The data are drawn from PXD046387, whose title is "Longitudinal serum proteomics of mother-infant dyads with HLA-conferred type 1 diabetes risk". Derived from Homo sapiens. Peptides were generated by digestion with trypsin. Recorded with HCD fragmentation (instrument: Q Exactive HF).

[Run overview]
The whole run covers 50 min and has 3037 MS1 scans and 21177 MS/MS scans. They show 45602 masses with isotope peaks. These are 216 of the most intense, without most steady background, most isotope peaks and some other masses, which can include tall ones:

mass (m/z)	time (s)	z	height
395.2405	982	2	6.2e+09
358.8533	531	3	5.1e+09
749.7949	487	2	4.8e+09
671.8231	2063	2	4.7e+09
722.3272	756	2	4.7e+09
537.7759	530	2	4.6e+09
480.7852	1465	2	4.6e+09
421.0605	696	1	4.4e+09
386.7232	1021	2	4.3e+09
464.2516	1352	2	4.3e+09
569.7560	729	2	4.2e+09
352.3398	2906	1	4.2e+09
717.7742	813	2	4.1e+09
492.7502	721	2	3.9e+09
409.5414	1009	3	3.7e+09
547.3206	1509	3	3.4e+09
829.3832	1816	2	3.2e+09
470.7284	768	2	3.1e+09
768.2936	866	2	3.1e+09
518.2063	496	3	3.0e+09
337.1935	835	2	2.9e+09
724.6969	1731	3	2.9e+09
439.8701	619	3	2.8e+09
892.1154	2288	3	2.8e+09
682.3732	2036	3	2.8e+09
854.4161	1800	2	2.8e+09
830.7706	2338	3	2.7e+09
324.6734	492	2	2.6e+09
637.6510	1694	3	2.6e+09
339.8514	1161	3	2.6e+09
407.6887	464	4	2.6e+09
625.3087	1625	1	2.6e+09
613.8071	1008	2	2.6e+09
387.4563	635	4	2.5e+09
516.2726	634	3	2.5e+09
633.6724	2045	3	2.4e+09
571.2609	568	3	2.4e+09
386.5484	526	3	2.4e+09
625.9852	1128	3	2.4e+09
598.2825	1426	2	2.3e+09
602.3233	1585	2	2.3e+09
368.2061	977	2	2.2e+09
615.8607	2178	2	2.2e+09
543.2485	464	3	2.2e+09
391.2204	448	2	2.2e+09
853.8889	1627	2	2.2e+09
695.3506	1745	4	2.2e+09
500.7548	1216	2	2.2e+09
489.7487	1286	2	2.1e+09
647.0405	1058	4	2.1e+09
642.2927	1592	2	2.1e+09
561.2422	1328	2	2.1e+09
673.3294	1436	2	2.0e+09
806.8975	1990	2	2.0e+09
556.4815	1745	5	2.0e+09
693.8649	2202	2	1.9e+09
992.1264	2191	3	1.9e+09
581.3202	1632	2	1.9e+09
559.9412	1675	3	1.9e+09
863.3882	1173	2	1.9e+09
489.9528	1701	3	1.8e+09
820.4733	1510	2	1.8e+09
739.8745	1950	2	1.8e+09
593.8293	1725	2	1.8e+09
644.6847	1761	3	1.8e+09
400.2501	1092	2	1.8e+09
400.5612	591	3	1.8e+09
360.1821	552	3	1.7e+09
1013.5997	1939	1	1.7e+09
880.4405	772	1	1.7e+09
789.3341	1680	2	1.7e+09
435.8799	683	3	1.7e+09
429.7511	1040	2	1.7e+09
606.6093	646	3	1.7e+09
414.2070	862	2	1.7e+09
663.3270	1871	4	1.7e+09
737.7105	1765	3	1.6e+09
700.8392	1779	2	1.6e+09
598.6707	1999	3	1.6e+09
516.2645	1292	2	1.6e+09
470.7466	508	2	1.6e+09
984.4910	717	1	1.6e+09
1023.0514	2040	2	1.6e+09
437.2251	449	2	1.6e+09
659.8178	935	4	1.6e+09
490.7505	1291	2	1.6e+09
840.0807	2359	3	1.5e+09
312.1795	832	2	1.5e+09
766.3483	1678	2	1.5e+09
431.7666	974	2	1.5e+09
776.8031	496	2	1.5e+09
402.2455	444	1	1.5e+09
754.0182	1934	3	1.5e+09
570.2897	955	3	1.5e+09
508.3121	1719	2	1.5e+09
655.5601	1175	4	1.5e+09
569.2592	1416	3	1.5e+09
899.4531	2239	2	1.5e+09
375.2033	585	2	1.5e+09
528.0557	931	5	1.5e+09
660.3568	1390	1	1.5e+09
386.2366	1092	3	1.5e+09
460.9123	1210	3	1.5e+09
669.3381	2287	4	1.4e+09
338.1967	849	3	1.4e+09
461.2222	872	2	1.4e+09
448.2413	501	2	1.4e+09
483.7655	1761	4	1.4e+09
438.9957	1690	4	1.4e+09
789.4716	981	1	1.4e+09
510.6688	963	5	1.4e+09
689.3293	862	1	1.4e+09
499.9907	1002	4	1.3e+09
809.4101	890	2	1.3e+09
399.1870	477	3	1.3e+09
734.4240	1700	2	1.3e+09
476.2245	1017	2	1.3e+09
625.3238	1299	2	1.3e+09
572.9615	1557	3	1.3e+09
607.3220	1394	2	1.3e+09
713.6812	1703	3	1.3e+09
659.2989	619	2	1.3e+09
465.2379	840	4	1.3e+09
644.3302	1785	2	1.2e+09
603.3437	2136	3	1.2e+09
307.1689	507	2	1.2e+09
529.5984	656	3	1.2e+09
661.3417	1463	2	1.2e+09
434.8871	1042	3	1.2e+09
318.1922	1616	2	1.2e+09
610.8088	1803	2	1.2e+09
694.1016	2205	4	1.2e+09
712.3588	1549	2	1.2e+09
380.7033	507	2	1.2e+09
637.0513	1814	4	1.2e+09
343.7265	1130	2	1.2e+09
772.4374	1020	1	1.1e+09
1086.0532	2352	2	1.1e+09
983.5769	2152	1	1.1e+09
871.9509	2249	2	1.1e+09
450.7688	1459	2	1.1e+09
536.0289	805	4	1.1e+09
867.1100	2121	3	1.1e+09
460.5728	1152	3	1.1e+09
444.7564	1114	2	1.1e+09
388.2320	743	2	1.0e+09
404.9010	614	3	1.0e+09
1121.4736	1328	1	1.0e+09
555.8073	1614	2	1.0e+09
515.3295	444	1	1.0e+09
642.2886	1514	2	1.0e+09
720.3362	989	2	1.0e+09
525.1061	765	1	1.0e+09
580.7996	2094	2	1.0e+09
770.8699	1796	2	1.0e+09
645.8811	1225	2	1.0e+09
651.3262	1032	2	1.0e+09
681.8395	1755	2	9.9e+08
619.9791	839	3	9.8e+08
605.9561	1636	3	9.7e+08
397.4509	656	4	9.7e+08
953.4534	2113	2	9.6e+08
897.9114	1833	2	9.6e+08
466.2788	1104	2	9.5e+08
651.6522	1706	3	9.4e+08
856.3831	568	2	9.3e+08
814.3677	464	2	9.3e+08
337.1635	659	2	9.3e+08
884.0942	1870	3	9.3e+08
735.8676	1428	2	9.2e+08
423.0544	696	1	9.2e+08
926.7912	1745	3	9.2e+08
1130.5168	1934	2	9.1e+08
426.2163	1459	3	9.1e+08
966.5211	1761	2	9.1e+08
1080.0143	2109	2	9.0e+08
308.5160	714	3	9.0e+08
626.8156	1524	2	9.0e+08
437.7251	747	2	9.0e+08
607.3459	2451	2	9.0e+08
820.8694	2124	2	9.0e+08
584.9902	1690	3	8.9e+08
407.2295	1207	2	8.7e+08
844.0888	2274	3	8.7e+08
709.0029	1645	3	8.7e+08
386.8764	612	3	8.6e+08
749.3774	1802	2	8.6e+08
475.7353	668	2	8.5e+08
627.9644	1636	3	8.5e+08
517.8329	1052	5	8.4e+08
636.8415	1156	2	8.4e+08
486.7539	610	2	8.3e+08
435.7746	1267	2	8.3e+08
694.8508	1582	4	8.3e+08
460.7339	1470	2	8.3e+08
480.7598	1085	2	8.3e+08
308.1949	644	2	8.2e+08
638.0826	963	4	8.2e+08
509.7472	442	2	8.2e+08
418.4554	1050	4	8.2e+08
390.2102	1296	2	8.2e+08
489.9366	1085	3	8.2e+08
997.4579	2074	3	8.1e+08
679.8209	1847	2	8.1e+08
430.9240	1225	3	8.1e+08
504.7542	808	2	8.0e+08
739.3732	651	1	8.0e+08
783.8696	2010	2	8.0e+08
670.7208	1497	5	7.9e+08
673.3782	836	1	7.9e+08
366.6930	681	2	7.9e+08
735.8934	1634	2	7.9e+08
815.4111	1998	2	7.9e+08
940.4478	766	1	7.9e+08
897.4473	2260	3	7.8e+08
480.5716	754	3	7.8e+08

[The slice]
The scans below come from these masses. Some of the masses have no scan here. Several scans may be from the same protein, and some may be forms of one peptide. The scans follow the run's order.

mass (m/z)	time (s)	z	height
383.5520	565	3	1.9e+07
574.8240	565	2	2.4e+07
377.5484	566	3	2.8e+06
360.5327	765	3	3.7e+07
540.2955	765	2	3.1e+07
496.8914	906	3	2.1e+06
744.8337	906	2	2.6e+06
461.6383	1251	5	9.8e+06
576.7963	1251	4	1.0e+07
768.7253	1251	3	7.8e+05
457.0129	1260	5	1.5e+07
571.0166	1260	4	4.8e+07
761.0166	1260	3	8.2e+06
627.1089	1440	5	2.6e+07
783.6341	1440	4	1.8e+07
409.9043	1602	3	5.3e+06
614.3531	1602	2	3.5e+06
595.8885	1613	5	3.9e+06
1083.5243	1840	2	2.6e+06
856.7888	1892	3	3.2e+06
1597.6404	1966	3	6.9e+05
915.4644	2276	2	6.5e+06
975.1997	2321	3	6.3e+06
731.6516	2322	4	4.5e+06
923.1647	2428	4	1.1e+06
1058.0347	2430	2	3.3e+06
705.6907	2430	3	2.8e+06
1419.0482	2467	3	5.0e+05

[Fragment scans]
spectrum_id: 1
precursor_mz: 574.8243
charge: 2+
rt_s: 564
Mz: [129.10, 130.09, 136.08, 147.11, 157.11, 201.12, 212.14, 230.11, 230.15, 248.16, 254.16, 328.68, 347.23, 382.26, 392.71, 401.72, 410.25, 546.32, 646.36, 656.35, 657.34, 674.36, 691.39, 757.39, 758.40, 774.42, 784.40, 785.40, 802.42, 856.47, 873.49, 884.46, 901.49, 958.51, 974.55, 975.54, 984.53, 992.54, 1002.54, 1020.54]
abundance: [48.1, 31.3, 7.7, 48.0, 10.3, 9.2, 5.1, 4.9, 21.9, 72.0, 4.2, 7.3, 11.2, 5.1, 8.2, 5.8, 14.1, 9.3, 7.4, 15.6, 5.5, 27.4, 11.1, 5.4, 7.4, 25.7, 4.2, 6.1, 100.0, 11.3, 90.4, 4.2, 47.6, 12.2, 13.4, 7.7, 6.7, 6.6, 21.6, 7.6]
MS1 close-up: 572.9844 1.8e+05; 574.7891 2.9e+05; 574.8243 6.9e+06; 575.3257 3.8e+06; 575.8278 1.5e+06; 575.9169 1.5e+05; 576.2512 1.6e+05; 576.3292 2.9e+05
Best candidate: RPGVYTQVTK
Confidence in the match: 99%
Annotation: y1-H2O = 129.10; y1-NH3 = 130.09; imm(Y) = 136.08; y1 = 147.11; internal VT = 201.12; internal TQ = 230.11; y2-H2O = 230.15; y2 = 248.16; b2 = 254.16; b6-H2O(2+) = 328.68; y3 = 347.23; a4 = 382.26; b7-H2O(2+) = 392.71; b7(2+) = 401.72; b4 = 410.25; b6-H2O = 656.35; b6-NH3 = 657.34; b6 = 674.36; a7 = 774.42; b7-H2O = 784.40; b7-NH3 = 785.40; b7 = 802.42; a8 = 873.49; b8-NH3 = 884.46; b8 = 901.49; b9-H2O = 984.53; y9 = 992.54; b9 = 1002.54

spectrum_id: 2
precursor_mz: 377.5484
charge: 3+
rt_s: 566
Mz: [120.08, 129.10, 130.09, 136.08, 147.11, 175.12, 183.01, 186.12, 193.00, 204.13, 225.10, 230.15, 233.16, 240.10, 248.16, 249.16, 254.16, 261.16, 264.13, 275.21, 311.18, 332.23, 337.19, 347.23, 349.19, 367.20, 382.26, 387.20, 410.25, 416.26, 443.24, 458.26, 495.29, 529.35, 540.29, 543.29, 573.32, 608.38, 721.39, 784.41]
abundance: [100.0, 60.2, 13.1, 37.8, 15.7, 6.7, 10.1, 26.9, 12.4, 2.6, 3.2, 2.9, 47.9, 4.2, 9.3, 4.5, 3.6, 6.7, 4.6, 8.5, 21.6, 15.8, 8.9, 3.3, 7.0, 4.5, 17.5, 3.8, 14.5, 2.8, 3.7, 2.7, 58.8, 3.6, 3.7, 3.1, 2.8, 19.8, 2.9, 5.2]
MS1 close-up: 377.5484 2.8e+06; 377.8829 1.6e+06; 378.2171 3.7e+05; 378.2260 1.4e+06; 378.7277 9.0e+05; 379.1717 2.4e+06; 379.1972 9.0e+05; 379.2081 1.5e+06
Relative to scan 1, this peptide measures about 18.01 Da lighter. Recurring here: that scan's b2, b4, y1, y2 and y3. Moved by the same mass: scan 1's b7 to 784.41.
Best candidate: RPGVYT[-18.0106]QVTK
Confidence in the match: 90%
Annotation: y1-H2O = 129.10; y1-NH3 = 130.09; imm(Y) = 136.08; y1 = 147.11; y2-H2O = 230.15; y2 = 248.16; b2 = 254.16; b3 = 311.18; y3 = 347.23; a4 = 382.26; b4 = 410.25; y4-NH3 = 458.26; b5 = 573.32; y6 = 721.39; b7 = 784.41

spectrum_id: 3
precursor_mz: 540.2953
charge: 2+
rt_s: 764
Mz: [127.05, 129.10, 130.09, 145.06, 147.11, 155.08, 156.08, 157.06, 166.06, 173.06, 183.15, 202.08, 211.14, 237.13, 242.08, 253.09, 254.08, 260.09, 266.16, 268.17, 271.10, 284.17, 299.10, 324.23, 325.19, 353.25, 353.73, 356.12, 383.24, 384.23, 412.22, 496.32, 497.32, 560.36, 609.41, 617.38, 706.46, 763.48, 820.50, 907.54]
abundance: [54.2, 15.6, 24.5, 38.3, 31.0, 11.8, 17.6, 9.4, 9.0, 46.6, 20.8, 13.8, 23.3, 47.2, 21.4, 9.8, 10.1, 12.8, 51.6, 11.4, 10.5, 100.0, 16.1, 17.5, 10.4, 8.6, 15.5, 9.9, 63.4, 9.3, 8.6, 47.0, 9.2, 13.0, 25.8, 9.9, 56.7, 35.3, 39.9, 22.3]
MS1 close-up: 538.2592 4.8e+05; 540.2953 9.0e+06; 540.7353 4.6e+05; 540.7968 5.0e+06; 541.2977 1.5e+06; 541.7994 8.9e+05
Best candidate: GDSGGPLIVHK
Confidence in the match: 99%
Annotation: y1-H2O = 129.10; y1-NH3 = 130.09; a2 = 145.06; y1 = 147.11; internal GP = 155.08; b2 = 173.06; internal PL-CO = 183.15; internal SGG = 202.08; internal PL = 211.14; internal VH = 237.13; b3-H2O = 242.08; b3 = 260.09; y2-H2O = 266.16; internal GPL = 268.17; y2 = 284.17; b4-H2O = 299.10; internal PLI = 324.23; internal GGPL = 325.19; y6(2+) = 353.73; b5-H2O = 356.12; y3 = 383.24; y4 = 496.32; internal PLIVH = 560.36; y5 = 609.41; y6 = 706.46; y7 = 763.48; y8 = 820.50; y9 = 907.54

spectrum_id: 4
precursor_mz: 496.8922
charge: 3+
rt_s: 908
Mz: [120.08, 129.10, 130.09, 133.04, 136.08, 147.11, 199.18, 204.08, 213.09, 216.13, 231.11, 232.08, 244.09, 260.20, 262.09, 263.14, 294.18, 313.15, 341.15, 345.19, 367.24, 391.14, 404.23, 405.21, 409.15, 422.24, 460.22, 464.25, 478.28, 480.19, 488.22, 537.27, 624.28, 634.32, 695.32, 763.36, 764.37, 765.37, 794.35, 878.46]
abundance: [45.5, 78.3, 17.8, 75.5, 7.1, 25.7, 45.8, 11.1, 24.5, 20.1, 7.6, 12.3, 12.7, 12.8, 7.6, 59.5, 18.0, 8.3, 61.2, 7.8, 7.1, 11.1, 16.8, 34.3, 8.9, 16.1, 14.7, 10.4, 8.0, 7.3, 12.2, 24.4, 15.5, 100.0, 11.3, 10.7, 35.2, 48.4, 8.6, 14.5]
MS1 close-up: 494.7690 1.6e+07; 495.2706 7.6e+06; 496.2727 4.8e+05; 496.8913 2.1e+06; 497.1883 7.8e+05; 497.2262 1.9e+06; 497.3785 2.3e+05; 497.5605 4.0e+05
Best candidate: SKFTC[+57.0215]AC[+57.0215]PDQFK
Confidence in the match: 99%
Annotation: imm(F) = 120.08; y1-H2O = 129.10; y1-NH3 = 130.09; imm(C(cam)) = 133.04; y1 = 147.11; b2 = 216.13; y2 = 294.18; internal PDQ = 341.15; b3-H2O = 345.19; internal FTC[+57.0215]-H2O = 391.14; y3-H2O = 404.23; y3-NH3 = 405.21; internal FTC[+57.0215] = 409.15; y3 = 422.24; b4 = 464.25; internal FTC[+57.0215]A = 480.19; internal PDQF = 488.22; y4 = 537.27; b5 = 624.28; y5 = 634.32; b6 = 695.32; y6 = 794.35

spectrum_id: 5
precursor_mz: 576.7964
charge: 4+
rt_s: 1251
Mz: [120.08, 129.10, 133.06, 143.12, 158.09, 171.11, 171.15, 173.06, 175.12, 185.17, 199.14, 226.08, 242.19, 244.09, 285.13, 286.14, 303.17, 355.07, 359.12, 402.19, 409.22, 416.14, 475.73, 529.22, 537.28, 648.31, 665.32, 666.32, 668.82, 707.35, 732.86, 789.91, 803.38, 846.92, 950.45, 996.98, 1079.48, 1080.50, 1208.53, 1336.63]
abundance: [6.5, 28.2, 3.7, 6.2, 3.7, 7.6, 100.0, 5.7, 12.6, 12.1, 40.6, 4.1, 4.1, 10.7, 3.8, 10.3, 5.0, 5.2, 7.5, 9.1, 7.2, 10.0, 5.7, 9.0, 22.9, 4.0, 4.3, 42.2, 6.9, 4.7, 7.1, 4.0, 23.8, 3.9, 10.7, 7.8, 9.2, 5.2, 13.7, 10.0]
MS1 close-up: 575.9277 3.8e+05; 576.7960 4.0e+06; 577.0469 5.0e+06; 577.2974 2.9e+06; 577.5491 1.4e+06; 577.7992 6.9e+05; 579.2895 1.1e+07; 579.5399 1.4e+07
Best candidate: VVLGDQDLKKEEFHEQSFR
Confidence in the match: 99%
Annotation: imm(F) = 120.08; internal LG-CO = 143.12; y1-NH3 = 158.09; internal LG = 171.11; a2 = 171.15; internal GD = 173.06; y1 = 175.12; b2 = 199.14; internal LK = 242.19; internal DQ = 244.09; internal FH = 285.13; internal LGD = 286.14; internal DQD = 359.12; y6(2+) = 402.19; y3 = 409.22; internal GDQD = 416.14; y7(2+) = 475.73; y4 = 537.28; y5-H2O = 648.31; y5 = 666.32; y10(2+) = 668.82; y11(2+) = 732.86; y6 = 803.38; y13(2+) = 846.92; y7 = 950.45; y16(2+) = 996.98; y9 = 1208.53; y10 = 1336.63

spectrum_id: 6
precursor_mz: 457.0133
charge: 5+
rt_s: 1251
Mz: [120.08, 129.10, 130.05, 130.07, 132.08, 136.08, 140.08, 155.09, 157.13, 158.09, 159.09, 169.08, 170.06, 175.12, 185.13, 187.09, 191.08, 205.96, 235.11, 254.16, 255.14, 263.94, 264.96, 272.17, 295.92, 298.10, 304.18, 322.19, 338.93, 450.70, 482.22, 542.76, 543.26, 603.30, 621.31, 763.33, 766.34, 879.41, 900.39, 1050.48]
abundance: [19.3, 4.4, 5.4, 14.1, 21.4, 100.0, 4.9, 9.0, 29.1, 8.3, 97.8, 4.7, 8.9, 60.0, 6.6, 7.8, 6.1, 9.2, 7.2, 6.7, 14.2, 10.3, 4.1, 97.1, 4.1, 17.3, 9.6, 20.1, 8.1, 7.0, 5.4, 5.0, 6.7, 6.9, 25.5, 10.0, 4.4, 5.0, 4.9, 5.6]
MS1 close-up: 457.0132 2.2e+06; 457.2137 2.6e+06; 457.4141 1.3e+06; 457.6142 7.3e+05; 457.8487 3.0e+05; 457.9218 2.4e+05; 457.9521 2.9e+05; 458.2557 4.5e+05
Best candidate: AIHC[+57.0215]PRPHDFENGEYWPR
Confidence in the match: 99%
Annotation: imm(F) = 120.08; imm(Y) = 136.08; a2 = 157.13; y1-NH3 = 158.09; imm(W) = 159.09; y1 = 175.12; b2 = 185.13; y2-H2O = 254.16; y2-NH3 = 255.14; y2 = 272.17; internal HC[+57.0215] = 298.10; b3-H2O = 304.18; b3 = 322.19; b4 = 482.22; b9(2+) = 542.76; internal PRPHD = 603.30; y4 = 621.31; b13(2+) = 766.34

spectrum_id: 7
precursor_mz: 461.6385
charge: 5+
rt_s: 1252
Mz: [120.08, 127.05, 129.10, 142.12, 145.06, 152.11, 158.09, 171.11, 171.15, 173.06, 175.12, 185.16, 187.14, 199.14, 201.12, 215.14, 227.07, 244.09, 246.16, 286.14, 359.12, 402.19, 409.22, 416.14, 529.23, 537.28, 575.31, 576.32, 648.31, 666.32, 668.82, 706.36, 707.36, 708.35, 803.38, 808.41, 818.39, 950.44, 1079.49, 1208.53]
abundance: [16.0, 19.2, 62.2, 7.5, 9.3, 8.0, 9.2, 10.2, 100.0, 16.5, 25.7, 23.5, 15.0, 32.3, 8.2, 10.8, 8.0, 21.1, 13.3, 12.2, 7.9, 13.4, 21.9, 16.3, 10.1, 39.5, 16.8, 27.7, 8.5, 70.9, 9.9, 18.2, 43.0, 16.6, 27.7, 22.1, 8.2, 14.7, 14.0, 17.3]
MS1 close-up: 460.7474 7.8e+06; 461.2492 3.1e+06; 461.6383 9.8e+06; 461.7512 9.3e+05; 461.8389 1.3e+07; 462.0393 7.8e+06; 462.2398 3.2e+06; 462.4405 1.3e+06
Same neutral mass as scan 5, at another charge and at about the same time. Shared peaks include that scan's y3, y4, y5, y6, y6(2+), y7, y9 and y10(2+).
Best candidate: VVLGDQDLKKEEFHEQSFR
Confidence in the match: 99%
Annotation: imm(F) = 120.08; internal GD-CO = 145.06; y1-NH3 = 158.09; internal LG = 171.11; a2 = 171.15; internal GD = 173.06; y1 = 175.12; b2 = 199.14; internal DQ = 244.09; internal LGD = 286.14; internal DQD = 359.12; y6(2+) = 402.19; y3 = 409.22; internal GDQD = 416.14; y4 = 537.28; y5-H2O = 648.31; y5 = 666.32; y10(2+) = 668.82; y6 = 803.38; y7 = 950.44; y8 = 1079.49; y9 = 1208.53

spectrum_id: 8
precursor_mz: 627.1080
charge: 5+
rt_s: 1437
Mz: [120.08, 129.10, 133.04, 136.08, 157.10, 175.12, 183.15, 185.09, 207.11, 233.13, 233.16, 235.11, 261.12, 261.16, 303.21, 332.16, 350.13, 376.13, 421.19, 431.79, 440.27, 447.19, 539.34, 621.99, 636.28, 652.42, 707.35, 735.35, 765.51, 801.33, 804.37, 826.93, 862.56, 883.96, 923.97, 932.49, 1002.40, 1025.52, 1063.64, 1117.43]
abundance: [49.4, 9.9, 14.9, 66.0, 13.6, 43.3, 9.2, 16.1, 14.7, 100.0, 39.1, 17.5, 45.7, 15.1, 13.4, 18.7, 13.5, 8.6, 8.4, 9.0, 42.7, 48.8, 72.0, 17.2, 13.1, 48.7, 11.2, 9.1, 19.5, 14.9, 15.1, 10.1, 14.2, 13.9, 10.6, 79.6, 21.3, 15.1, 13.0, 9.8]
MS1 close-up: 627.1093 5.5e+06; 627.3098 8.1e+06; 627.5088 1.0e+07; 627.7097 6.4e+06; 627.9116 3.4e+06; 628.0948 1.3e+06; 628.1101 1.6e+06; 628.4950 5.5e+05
Best candidate: FLC[+57.0215]TGGVSPYADPNTC[+57.0215]RGDSGGPLIVHKR
Confidence in the match: 99%
Annotation: imm(F) = 120.08; internal GV-CO = 129.10; imm(C(cam)) = 133.04; imm(Y) = 136.08; internal GV = 157.10; y1 = 175.12; internal SP = 185.09; internal YA-CO = 207.11; internal PY-CO = 233.13; a2 = 233.16; internal YA = 235.11; internal PY = 261.12; b2 = 261.16; y2 = 303.21; internal PYA = 332.16; internal YAD = 350.13; internal NTC[+57.0215] = 376.13; b3 = 421.19; y7(2+) = 431.79; y3 = 440.27; internal PYAD = 447.19; y4 = 539.34; y17(3+) = 621.99; b6 = 636.28; y5 = 652.42; a7 = 707.35; b7 = 735.35; y6 = 765.51; b8-H2O = 804.37; y15(2+) = 826.93; y7 = 862.56; y16(2+) = 883.96; y17-NH3(2+) = 923.97; y17(2+) = 932.49; y19(2+) = 1025.52; y10 = 1063.64

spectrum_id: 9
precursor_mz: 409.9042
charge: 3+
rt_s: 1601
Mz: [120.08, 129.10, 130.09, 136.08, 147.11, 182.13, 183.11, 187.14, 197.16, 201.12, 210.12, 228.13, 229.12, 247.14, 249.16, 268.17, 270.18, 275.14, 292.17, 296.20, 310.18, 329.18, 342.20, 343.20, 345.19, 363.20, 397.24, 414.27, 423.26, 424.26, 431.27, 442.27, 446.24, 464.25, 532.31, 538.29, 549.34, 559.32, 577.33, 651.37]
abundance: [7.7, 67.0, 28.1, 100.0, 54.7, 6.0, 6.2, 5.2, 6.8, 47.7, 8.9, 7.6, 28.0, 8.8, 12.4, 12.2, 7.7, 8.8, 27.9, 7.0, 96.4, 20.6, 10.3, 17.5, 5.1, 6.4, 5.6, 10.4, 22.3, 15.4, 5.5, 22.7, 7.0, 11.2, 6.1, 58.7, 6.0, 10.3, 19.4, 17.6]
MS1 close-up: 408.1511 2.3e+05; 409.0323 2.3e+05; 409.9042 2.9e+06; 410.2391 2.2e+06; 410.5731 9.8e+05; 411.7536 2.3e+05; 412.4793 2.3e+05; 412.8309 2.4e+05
Best candidate: YKATLLDIYK
Confidence in the match: 99%
Annotation: y1-H2O = 129.10; y1-NH3 = 130.09; imm(Y) = 136.08; y1 = 147.11; internal LD-CO = 201.12; internal LD = 229.12; b2-NH3 = 275.14; b2 = 292.17; y2 = 310.18; internal LLD = 342.20; b3-H2O = 345.19; b3 = 363.20; internal KATL = 414.27; y3 = 423.26; b4-H2O = 446.24; b4 = 464.25; y4 = 538.29; a5 = 549.34; b5-H2O = 559.32; b5 = 577.33; y5 = 651.37

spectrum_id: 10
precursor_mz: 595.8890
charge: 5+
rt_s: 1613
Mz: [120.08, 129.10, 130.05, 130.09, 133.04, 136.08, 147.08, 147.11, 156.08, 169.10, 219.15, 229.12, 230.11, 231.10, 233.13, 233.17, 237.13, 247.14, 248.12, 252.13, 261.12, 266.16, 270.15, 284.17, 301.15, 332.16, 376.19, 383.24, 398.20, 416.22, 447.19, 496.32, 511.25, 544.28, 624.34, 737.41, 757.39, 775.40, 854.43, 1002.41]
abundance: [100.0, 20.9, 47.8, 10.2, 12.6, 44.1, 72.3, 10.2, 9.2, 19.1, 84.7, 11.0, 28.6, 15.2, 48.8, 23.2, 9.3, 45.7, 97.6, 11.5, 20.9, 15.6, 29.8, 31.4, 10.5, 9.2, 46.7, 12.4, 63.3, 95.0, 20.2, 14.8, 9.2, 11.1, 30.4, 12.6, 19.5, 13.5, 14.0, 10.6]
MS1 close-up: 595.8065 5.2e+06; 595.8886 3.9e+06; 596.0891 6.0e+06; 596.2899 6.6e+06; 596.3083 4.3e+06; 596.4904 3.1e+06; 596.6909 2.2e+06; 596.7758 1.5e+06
Compared with scan 8, the neutral mass is about 156.09 Da lighter. Moved by the same mass, divided by the ion's charge: scan 8's y3 to 284.17 (y2 here), y4 to 383.24 (y3 here), y5 to 496.32 (y4 here), y17(2+) to 854.43 (y16(2+) here).
Best candidate: FLC[+57.0215]TGGVSPYADPNTC[+57.0215]RGDSGGPLIVHK
Confidence in the match: 60%
Annotation: imm(F) = 120.08; y1-H2O = 129.10; y1-NH3 = 130.09; imm(C(cam)) = 133.04; imm(Y) = 136.08; y1 = 147.11; a2 = 233.17; y2-H2O = 266.16; y2 = 284.17; internal GGVS = 301.15; internal PYA = 332.16; y3 = 383.24; internal PYAD = 447.19; y4 = 496.32; y16(2+) = 854.43

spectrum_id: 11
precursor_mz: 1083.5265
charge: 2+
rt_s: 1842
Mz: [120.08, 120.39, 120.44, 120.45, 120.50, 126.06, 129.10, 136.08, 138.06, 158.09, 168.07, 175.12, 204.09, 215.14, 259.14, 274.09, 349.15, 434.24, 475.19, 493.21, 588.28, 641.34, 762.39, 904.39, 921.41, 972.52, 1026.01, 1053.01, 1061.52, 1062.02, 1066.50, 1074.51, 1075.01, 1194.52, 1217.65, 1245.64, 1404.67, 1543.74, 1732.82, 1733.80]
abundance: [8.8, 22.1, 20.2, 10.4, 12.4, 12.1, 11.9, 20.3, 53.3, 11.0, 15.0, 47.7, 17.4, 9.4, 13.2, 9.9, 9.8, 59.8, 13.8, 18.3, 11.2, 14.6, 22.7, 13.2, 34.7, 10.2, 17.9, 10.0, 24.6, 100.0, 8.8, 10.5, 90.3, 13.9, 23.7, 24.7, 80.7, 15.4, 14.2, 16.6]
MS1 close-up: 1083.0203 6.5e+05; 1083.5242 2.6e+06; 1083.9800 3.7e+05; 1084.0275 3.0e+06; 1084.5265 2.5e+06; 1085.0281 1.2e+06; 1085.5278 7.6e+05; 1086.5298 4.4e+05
Best candidate: [+43.0058]-YGQTIRPIC[+57.0215]LPC[+57.0215]TEGTTR
Confidence in the match: 30%
Annotation: imm(Y) = 136.08; y1-NH3 = 158.09; y1 = 175.12; internal TI = 215.14; y2-NH3 = 259.14; y4 = 434.24; b4-H2O = 475.19; b4 = 493.21; b5-H2O = 588.28; b6 = 762.39; y8-NH3 = 904.39; y8 = 921.41; b8 = 972.52; precursor-H2O(2+) = 1074.51; precursor-NH3(2+) = 1075.01; y10 = 1194.52; a10 = 1217.65; b10 = 1245.64; y12 = 1404.67; y13-NH3 = 1543.74; b14 = 1732.82

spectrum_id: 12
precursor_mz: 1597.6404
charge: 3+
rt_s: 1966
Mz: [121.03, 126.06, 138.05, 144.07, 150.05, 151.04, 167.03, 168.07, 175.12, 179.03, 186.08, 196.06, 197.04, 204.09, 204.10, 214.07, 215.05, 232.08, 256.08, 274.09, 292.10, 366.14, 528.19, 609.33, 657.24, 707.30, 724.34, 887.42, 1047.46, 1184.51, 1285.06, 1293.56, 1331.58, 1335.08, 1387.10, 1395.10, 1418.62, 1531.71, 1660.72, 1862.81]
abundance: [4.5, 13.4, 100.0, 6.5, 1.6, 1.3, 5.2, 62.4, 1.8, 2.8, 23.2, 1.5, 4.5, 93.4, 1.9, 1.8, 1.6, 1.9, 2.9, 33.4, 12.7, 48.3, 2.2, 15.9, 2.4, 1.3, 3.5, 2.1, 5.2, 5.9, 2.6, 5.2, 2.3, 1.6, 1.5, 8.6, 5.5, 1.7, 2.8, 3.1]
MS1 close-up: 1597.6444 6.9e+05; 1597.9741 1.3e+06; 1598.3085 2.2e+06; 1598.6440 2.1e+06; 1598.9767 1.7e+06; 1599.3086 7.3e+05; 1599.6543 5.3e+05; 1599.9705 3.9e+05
Best candidate: SPYYN[+2204.7724]VSDEISFHC[+57.0215]YDGYTLR
Confidence in the match: 90%
Annotation: ox HexNAc fragment = 138.05; ox HexNAc fragment = 144.07; ox HexNAc-2H2O = 168.07; y1 = 175.12; ox HexNAc-H2O = 186.08; ox HexNAc = 204.09; ox NeuAc-H2O = 274.09; ox NeuAc = 292.10; ox HexHexNAc = 366.14; ox Hex2HexNAc = 528.19; y5 = 609.33; ox HexHexNAcNeuAc = 657.24; b6-NH3 = 707.30; y7 = 887.42; y8 = 1047.46; y9 = 1184.51; Y0(2+) = 1293.56; y10 = 1331.58; Y1(2+) = 1395.10; y11 = 1418.62; y12 = 1531.71; y15 = 1862.81

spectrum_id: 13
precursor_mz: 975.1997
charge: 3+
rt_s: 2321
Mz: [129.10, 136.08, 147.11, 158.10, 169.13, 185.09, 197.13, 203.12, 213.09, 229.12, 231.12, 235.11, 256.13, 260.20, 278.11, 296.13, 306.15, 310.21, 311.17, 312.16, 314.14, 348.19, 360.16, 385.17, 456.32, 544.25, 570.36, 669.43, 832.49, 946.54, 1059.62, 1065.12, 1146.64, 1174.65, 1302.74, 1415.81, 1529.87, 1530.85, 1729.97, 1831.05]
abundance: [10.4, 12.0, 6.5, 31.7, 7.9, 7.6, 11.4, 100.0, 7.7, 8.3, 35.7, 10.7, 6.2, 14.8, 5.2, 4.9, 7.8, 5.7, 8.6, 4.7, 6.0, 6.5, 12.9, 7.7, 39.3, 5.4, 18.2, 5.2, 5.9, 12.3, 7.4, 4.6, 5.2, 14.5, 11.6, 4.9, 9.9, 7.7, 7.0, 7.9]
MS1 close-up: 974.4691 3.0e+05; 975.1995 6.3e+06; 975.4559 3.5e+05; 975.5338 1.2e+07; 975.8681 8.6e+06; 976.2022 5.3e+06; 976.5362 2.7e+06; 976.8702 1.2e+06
Best candidate: MVETTAYALLTSLNLKDINYVNPVIK
Confidence in the match: 99%
Annotation: y1-H2O = 129.10; imm(Y) = 136.08; y1 = 147.11; internal PV-CO = 169.13; internal PV = 197.13; a2 = 203.12; internal VE = 229.12; b2 = 231.12; internal AY = 235.11; y2 = 260.20; internal NY = 278.11; internal AYA = 306.15; internal PVI = 310.21; internal VNP = 311.17; internal YAL = 348.19; b3 = 360.16; y4 = 456.32; b5-H2O = 544.25; y5 = 570.36; y6 = 669.43; y7 = 832.49; y8 = 946.54; y9 = 1059.62; y10 = 1174.65; y11 = 1302.74; y12 = 1415.81; y13 = 1529.87; y15 = 1729.97

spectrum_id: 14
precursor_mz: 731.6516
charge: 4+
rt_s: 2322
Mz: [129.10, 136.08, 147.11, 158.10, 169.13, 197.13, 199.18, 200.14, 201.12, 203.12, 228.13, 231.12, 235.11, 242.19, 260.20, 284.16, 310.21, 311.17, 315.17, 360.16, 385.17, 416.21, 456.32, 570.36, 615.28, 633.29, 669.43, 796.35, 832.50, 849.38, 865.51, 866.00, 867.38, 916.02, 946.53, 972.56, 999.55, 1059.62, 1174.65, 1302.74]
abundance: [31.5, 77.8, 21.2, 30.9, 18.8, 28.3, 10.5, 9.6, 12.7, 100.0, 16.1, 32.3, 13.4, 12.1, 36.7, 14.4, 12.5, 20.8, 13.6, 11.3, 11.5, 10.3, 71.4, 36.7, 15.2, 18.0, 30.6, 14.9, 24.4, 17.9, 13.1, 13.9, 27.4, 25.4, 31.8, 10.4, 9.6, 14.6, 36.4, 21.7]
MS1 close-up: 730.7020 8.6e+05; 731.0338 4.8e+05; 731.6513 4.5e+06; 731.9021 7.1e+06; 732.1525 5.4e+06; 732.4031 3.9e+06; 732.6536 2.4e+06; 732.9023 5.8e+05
Same neutral mass as scan 13, at another charge and at about the same time. The peaks in common include that scan's y4, y5, y6, y7, y8, y9, y10 and y11.
Best candidate: MVETTAYALLTSLNLKDINYVNPVIK
Confidence in the match: 99%
Annotation: y1-H2O = 129.10; imm(Y) = 136.08; y1 = 147.11; internal PV-CO = 169.13; internal PV = 197.13; internal LN-CO = 200.14; internal SL = 201.12; a2 = 203.12; internal LN = 228.13; b2 = 231.12; internal AY = 235.11; y2-H2O = 242.19; y2 = 260.20; internal PVI = 310.21; internal VNP = 311.17; internal SLN = 315.17; b3 = 360.16; internal TSLN = 416.21; y4 = 456.32; y5 = 570.36; b6-H2O = 615.28; b6 = 633.29; y6 = 669.43; b7 = 796.35; y7 = 832.50; b8-H2O = 849.38; b8 = 867.38; y16(2+) = 916.02; y8 = 946.53; y17(2+) = 972.56; y9 = 1059.62; y10 = 1174.65; y11 = 1302.74

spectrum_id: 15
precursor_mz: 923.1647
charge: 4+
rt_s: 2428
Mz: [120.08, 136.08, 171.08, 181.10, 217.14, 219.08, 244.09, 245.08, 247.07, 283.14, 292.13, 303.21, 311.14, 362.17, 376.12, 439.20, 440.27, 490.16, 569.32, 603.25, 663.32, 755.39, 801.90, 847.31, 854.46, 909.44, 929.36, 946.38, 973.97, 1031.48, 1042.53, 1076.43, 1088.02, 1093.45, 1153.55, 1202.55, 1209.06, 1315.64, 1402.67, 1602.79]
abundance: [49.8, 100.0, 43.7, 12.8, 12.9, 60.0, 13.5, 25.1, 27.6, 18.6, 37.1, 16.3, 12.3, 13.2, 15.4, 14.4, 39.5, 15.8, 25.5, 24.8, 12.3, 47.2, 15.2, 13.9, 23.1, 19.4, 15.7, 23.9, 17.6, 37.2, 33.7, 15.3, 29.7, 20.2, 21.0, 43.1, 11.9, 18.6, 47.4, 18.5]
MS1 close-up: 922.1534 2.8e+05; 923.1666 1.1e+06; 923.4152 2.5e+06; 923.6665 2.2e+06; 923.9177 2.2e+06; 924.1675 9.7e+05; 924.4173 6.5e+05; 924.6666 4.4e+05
Best candidate: DMENLEDVFYQMIDESQSLSLC[+57.0215]GMVWEHRK
Confidence in the match: 99%
Annotation: imm(F) = 120.08; imm(Y) = 136.08; a2 = 219.08; internal EN = 244.09; internal ED = 245.08; b2 = 247.07; internal FY-CO = 283.14; internal YQ = 292.13; y2 = 303.21; internal FY = 311.14; internal DVF = 362.17; b3 = 376.12; internal FYQ = 439.20; y3 = 440.27; b4 = 490.16; y4 = 569.32; b5 = 603.25; y5 = 755.39; y13(2+) = 801.90; b7 = 847.31; y6 = 854.46; y15(2+) = 909.44; b8-NH3 = 929.36; b8 = 946.38; y16(2+) = 973.97; y17(2+) = 1031.48; y8 = 1042.53; b9-NH3 = 1076.43; y18(2+) = 1088.02; b9 = 1093.45; y19(2+) = 1153.55; y9 = 1202.55; y20-NH3(2+) = 1209.06; y10 = 1315.64; y11 = 1402.67; y13 = 1602.79

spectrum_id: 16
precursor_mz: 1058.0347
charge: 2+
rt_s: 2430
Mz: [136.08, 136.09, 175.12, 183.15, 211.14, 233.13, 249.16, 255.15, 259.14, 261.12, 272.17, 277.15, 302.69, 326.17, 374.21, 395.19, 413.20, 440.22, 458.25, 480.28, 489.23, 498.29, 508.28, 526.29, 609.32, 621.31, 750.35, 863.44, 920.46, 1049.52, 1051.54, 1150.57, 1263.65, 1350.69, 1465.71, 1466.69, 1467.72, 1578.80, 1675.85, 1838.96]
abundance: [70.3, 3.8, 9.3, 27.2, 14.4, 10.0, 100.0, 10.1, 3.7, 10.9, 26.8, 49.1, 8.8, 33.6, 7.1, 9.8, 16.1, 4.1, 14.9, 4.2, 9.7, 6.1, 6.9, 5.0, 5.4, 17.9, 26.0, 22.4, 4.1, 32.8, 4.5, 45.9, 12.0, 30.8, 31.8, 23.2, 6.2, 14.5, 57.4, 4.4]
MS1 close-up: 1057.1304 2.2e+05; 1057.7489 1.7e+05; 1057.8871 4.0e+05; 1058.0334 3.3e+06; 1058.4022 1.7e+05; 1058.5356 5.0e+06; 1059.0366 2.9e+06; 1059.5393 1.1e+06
Best candidate: YIYPLDSLTWIEYWPR
Confidence in the match: 99%
Annotation: imm(Y) = 136.08; y1 = 175.12; internal PL-CO = 183.15; internal PL = 211.14; internal YP-CO = 233.13; a2 = 249.16; y2-NH3 = 255.15; b2-H2O = 259.14; internal YP = 261.12; y2 = 272.17; b2 = 277.15; internal PLD = 326.17; internal IYP = 374.21; internal PLDS = 413.20; b3 = 440.22; y3 = 458.25; internal YPLD = 489.23; y4 = 621.31; y5 = 750.35; y6 = 863.44; y7 = 1049.52; y8 = 1150.57; y9 = 1263.65; y10 = 1350.69; y11 = 1465.71; y12 = 1578.80; y13 = 1675.85

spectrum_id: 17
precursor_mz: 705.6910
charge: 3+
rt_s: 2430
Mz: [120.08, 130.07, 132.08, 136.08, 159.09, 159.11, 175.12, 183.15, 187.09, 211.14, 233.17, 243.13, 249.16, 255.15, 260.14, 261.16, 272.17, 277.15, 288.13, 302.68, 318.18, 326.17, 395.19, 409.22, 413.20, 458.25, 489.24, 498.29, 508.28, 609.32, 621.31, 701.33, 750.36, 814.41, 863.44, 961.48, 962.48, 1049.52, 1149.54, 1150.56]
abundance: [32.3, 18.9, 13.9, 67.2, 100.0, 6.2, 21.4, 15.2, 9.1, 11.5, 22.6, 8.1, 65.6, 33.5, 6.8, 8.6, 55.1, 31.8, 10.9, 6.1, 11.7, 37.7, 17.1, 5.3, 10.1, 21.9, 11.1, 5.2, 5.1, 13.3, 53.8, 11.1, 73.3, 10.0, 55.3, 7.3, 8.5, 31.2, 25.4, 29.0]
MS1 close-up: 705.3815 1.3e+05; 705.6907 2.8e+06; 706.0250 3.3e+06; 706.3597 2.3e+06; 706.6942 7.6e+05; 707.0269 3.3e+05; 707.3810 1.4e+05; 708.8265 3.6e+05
Same neutral mass as scan 16, at another charge and at about the same time. The peaks in common include that scan's y1, y2, y3, y4, y5, y6, y7 and y8.
Best candidate: YIYPLDSLTWIEYWPR
Confidence in the match: 99%
Annotation: imm(Y) = 136.08; imm(W) = 159.09; y1 = 175.12; internal PL-CO = 183.15; internal PL = 211.14; internal IE = 243.13; a2 = 249.16; y2-NH3 = 255.15; internal TW-CO = 260.14; y2 = 272.17; b2 = 277.15; internal TW = 288.13; internal PLD = 326.17; internal PLDS = 413.20; y3 = 458.25; internal YPLD = 489.24; y4 = 621.31; y5 = 750.36; y6 = 863.44; y7 = 1049.52; y8 = 1150.56

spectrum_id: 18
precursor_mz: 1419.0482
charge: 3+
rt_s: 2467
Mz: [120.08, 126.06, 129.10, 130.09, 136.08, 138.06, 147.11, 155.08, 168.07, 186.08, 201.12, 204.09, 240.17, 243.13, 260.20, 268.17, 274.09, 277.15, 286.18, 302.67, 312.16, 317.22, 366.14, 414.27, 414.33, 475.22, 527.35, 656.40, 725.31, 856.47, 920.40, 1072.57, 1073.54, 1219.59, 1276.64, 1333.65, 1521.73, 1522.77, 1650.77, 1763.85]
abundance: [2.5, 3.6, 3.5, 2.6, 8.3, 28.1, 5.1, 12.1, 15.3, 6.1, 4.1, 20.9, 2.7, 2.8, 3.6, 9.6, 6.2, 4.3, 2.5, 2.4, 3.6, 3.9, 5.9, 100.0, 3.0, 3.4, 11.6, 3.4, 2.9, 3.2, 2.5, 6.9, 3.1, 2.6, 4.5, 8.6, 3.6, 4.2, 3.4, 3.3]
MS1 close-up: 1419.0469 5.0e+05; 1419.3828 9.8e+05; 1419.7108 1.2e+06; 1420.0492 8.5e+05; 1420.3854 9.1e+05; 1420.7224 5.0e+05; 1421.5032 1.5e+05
Best candidate: ELSYYSLEDLNNKYLYIAVTVIESTGGFSEEAEIPGIK
Confidence in the match: 90%
Annotation: imm(F) = 120.08; y1-H2O = 129.10; y1-NH3 = 130.09; imm(Y) = 136.08; y1 = 147.11; internal PG = 155.08; internal LS = 201.12; b2 = 243.13; y2 = 260.20; internal IPG = 268.17; internal YL = 277.15; b3-H2O = 312.16; y3 = 317.22; y4 = 414.27; b4-H2O = 475.22; y5 = 527.35; y6 = 656.40; b6-H2O = 725.31; y8 = 856.47; y12 = 1276.64; y13 = 1333.65; y15 = 1521.73; y16 = 1650.77; y17 = 1763.85

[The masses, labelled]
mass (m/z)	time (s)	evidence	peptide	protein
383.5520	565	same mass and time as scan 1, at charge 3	RPGVYTQVTK	HABP2
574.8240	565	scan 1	RPGVYTQVTK	HABP2
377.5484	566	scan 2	RPGVYT[-18.0106]QVTK	HABP2
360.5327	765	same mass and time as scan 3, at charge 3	GDSGGPLIVHK	CFB
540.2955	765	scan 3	GDSGGPLIVHK	CFB
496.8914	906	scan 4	SKFTC[+57.0215]AC[+57.0215]PDQFK	HABP2
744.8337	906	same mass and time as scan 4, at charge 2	SKFTC[+57.0215]AC[+57.0215]PDQFK	HABP2
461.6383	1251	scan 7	VVLGDQDLKKEEFHEQSFR	HABP2
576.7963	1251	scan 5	VVLGDQDLKKEEFHEQSFR	HABP2
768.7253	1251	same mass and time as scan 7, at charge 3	VVLGDQDLKKEEFHEQSFR	HABP2
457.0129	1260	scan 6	AIHC[+57.0215]PRPHDFENGEYWPR	CFB
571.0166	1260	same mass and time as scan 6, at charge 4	AIHC[+57.0215]PRPHDFENGEYWPR	CFB
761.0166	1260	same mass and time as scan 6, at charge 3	AIHC[+57.0215]PRPHDFENGEYWPR	CFB
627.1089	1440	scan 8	FLC[+57.0215]TGGVSPYADPNTC[+57.0215]RGDSGGPLIVHKR	CFB
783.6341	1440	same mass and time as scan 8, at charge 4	FLC[+57.0215]TGGVSPYADPNTC[+57.0215]RGDSGGPLIVHKR	CFB
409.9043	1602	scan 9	YKATLLDIYK	C5
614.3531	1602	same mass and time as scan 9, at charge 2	YKATLLDIYK	C5
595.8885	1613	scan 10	FLC[+57.0215]TGGVSPYADPNTC[+57.0215]RGDSGGPLIVHK (uncertain)	CFB, if the peptide is right
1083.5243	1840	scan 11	[+43.0058]-YGQTIRPIC[+57.0215]LPC[+57.0215]TEGTTR (only a guess)	CFB, if the peptide is right
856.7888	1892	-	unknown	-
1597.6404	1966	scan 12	SPYYN[+2204.7724]VSDEISFHC[+57.0215]YDGYTLR	CFB
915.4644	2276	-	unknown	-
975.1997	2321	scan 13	MVETTAYALLTSLNLKDINYVNPVIK	C5
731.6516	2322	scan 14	MVETTAYALLTSLNLKDINYVNPVIK	C5
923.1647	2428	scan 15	DMENLEDVFYQMIDESQSLSLC[+57.0215]GMVWEHRK	CFB
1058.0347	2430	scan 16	YIYPLDSLTWIEYWPR	C5
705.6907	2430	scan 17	YIYPLDSLTWIEYWPR	C5
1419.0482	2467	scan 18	ELSYYSLEDLNNKYLYIAVTVIESTGGFSEEAEIPGIK	C5

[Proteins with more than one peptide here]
- Scans 1, 2, 4, 5 and 7: 3 peptides of Factor VII-activating protease (HABP2, Q14520). These scans cover residues 172-183, 373-391 and 536-545 of its 560 residues.
- Scans 3, 6, 8, 12 and 15: 5 peptides of Complement factor B (CFB, P00751). These scans cover residues 100-138, 457-486 and 680-708 of its 764 residues. Scans 10 and 11 may belong here too.
- Scans 9, 13, 14, 16, 17 and 18: 4 peptides of Complement C5 (C5, P01031). These scans cover residues 309-346, 1247-1272, 1577-1586 and 1635-1650 of its 1676 residues.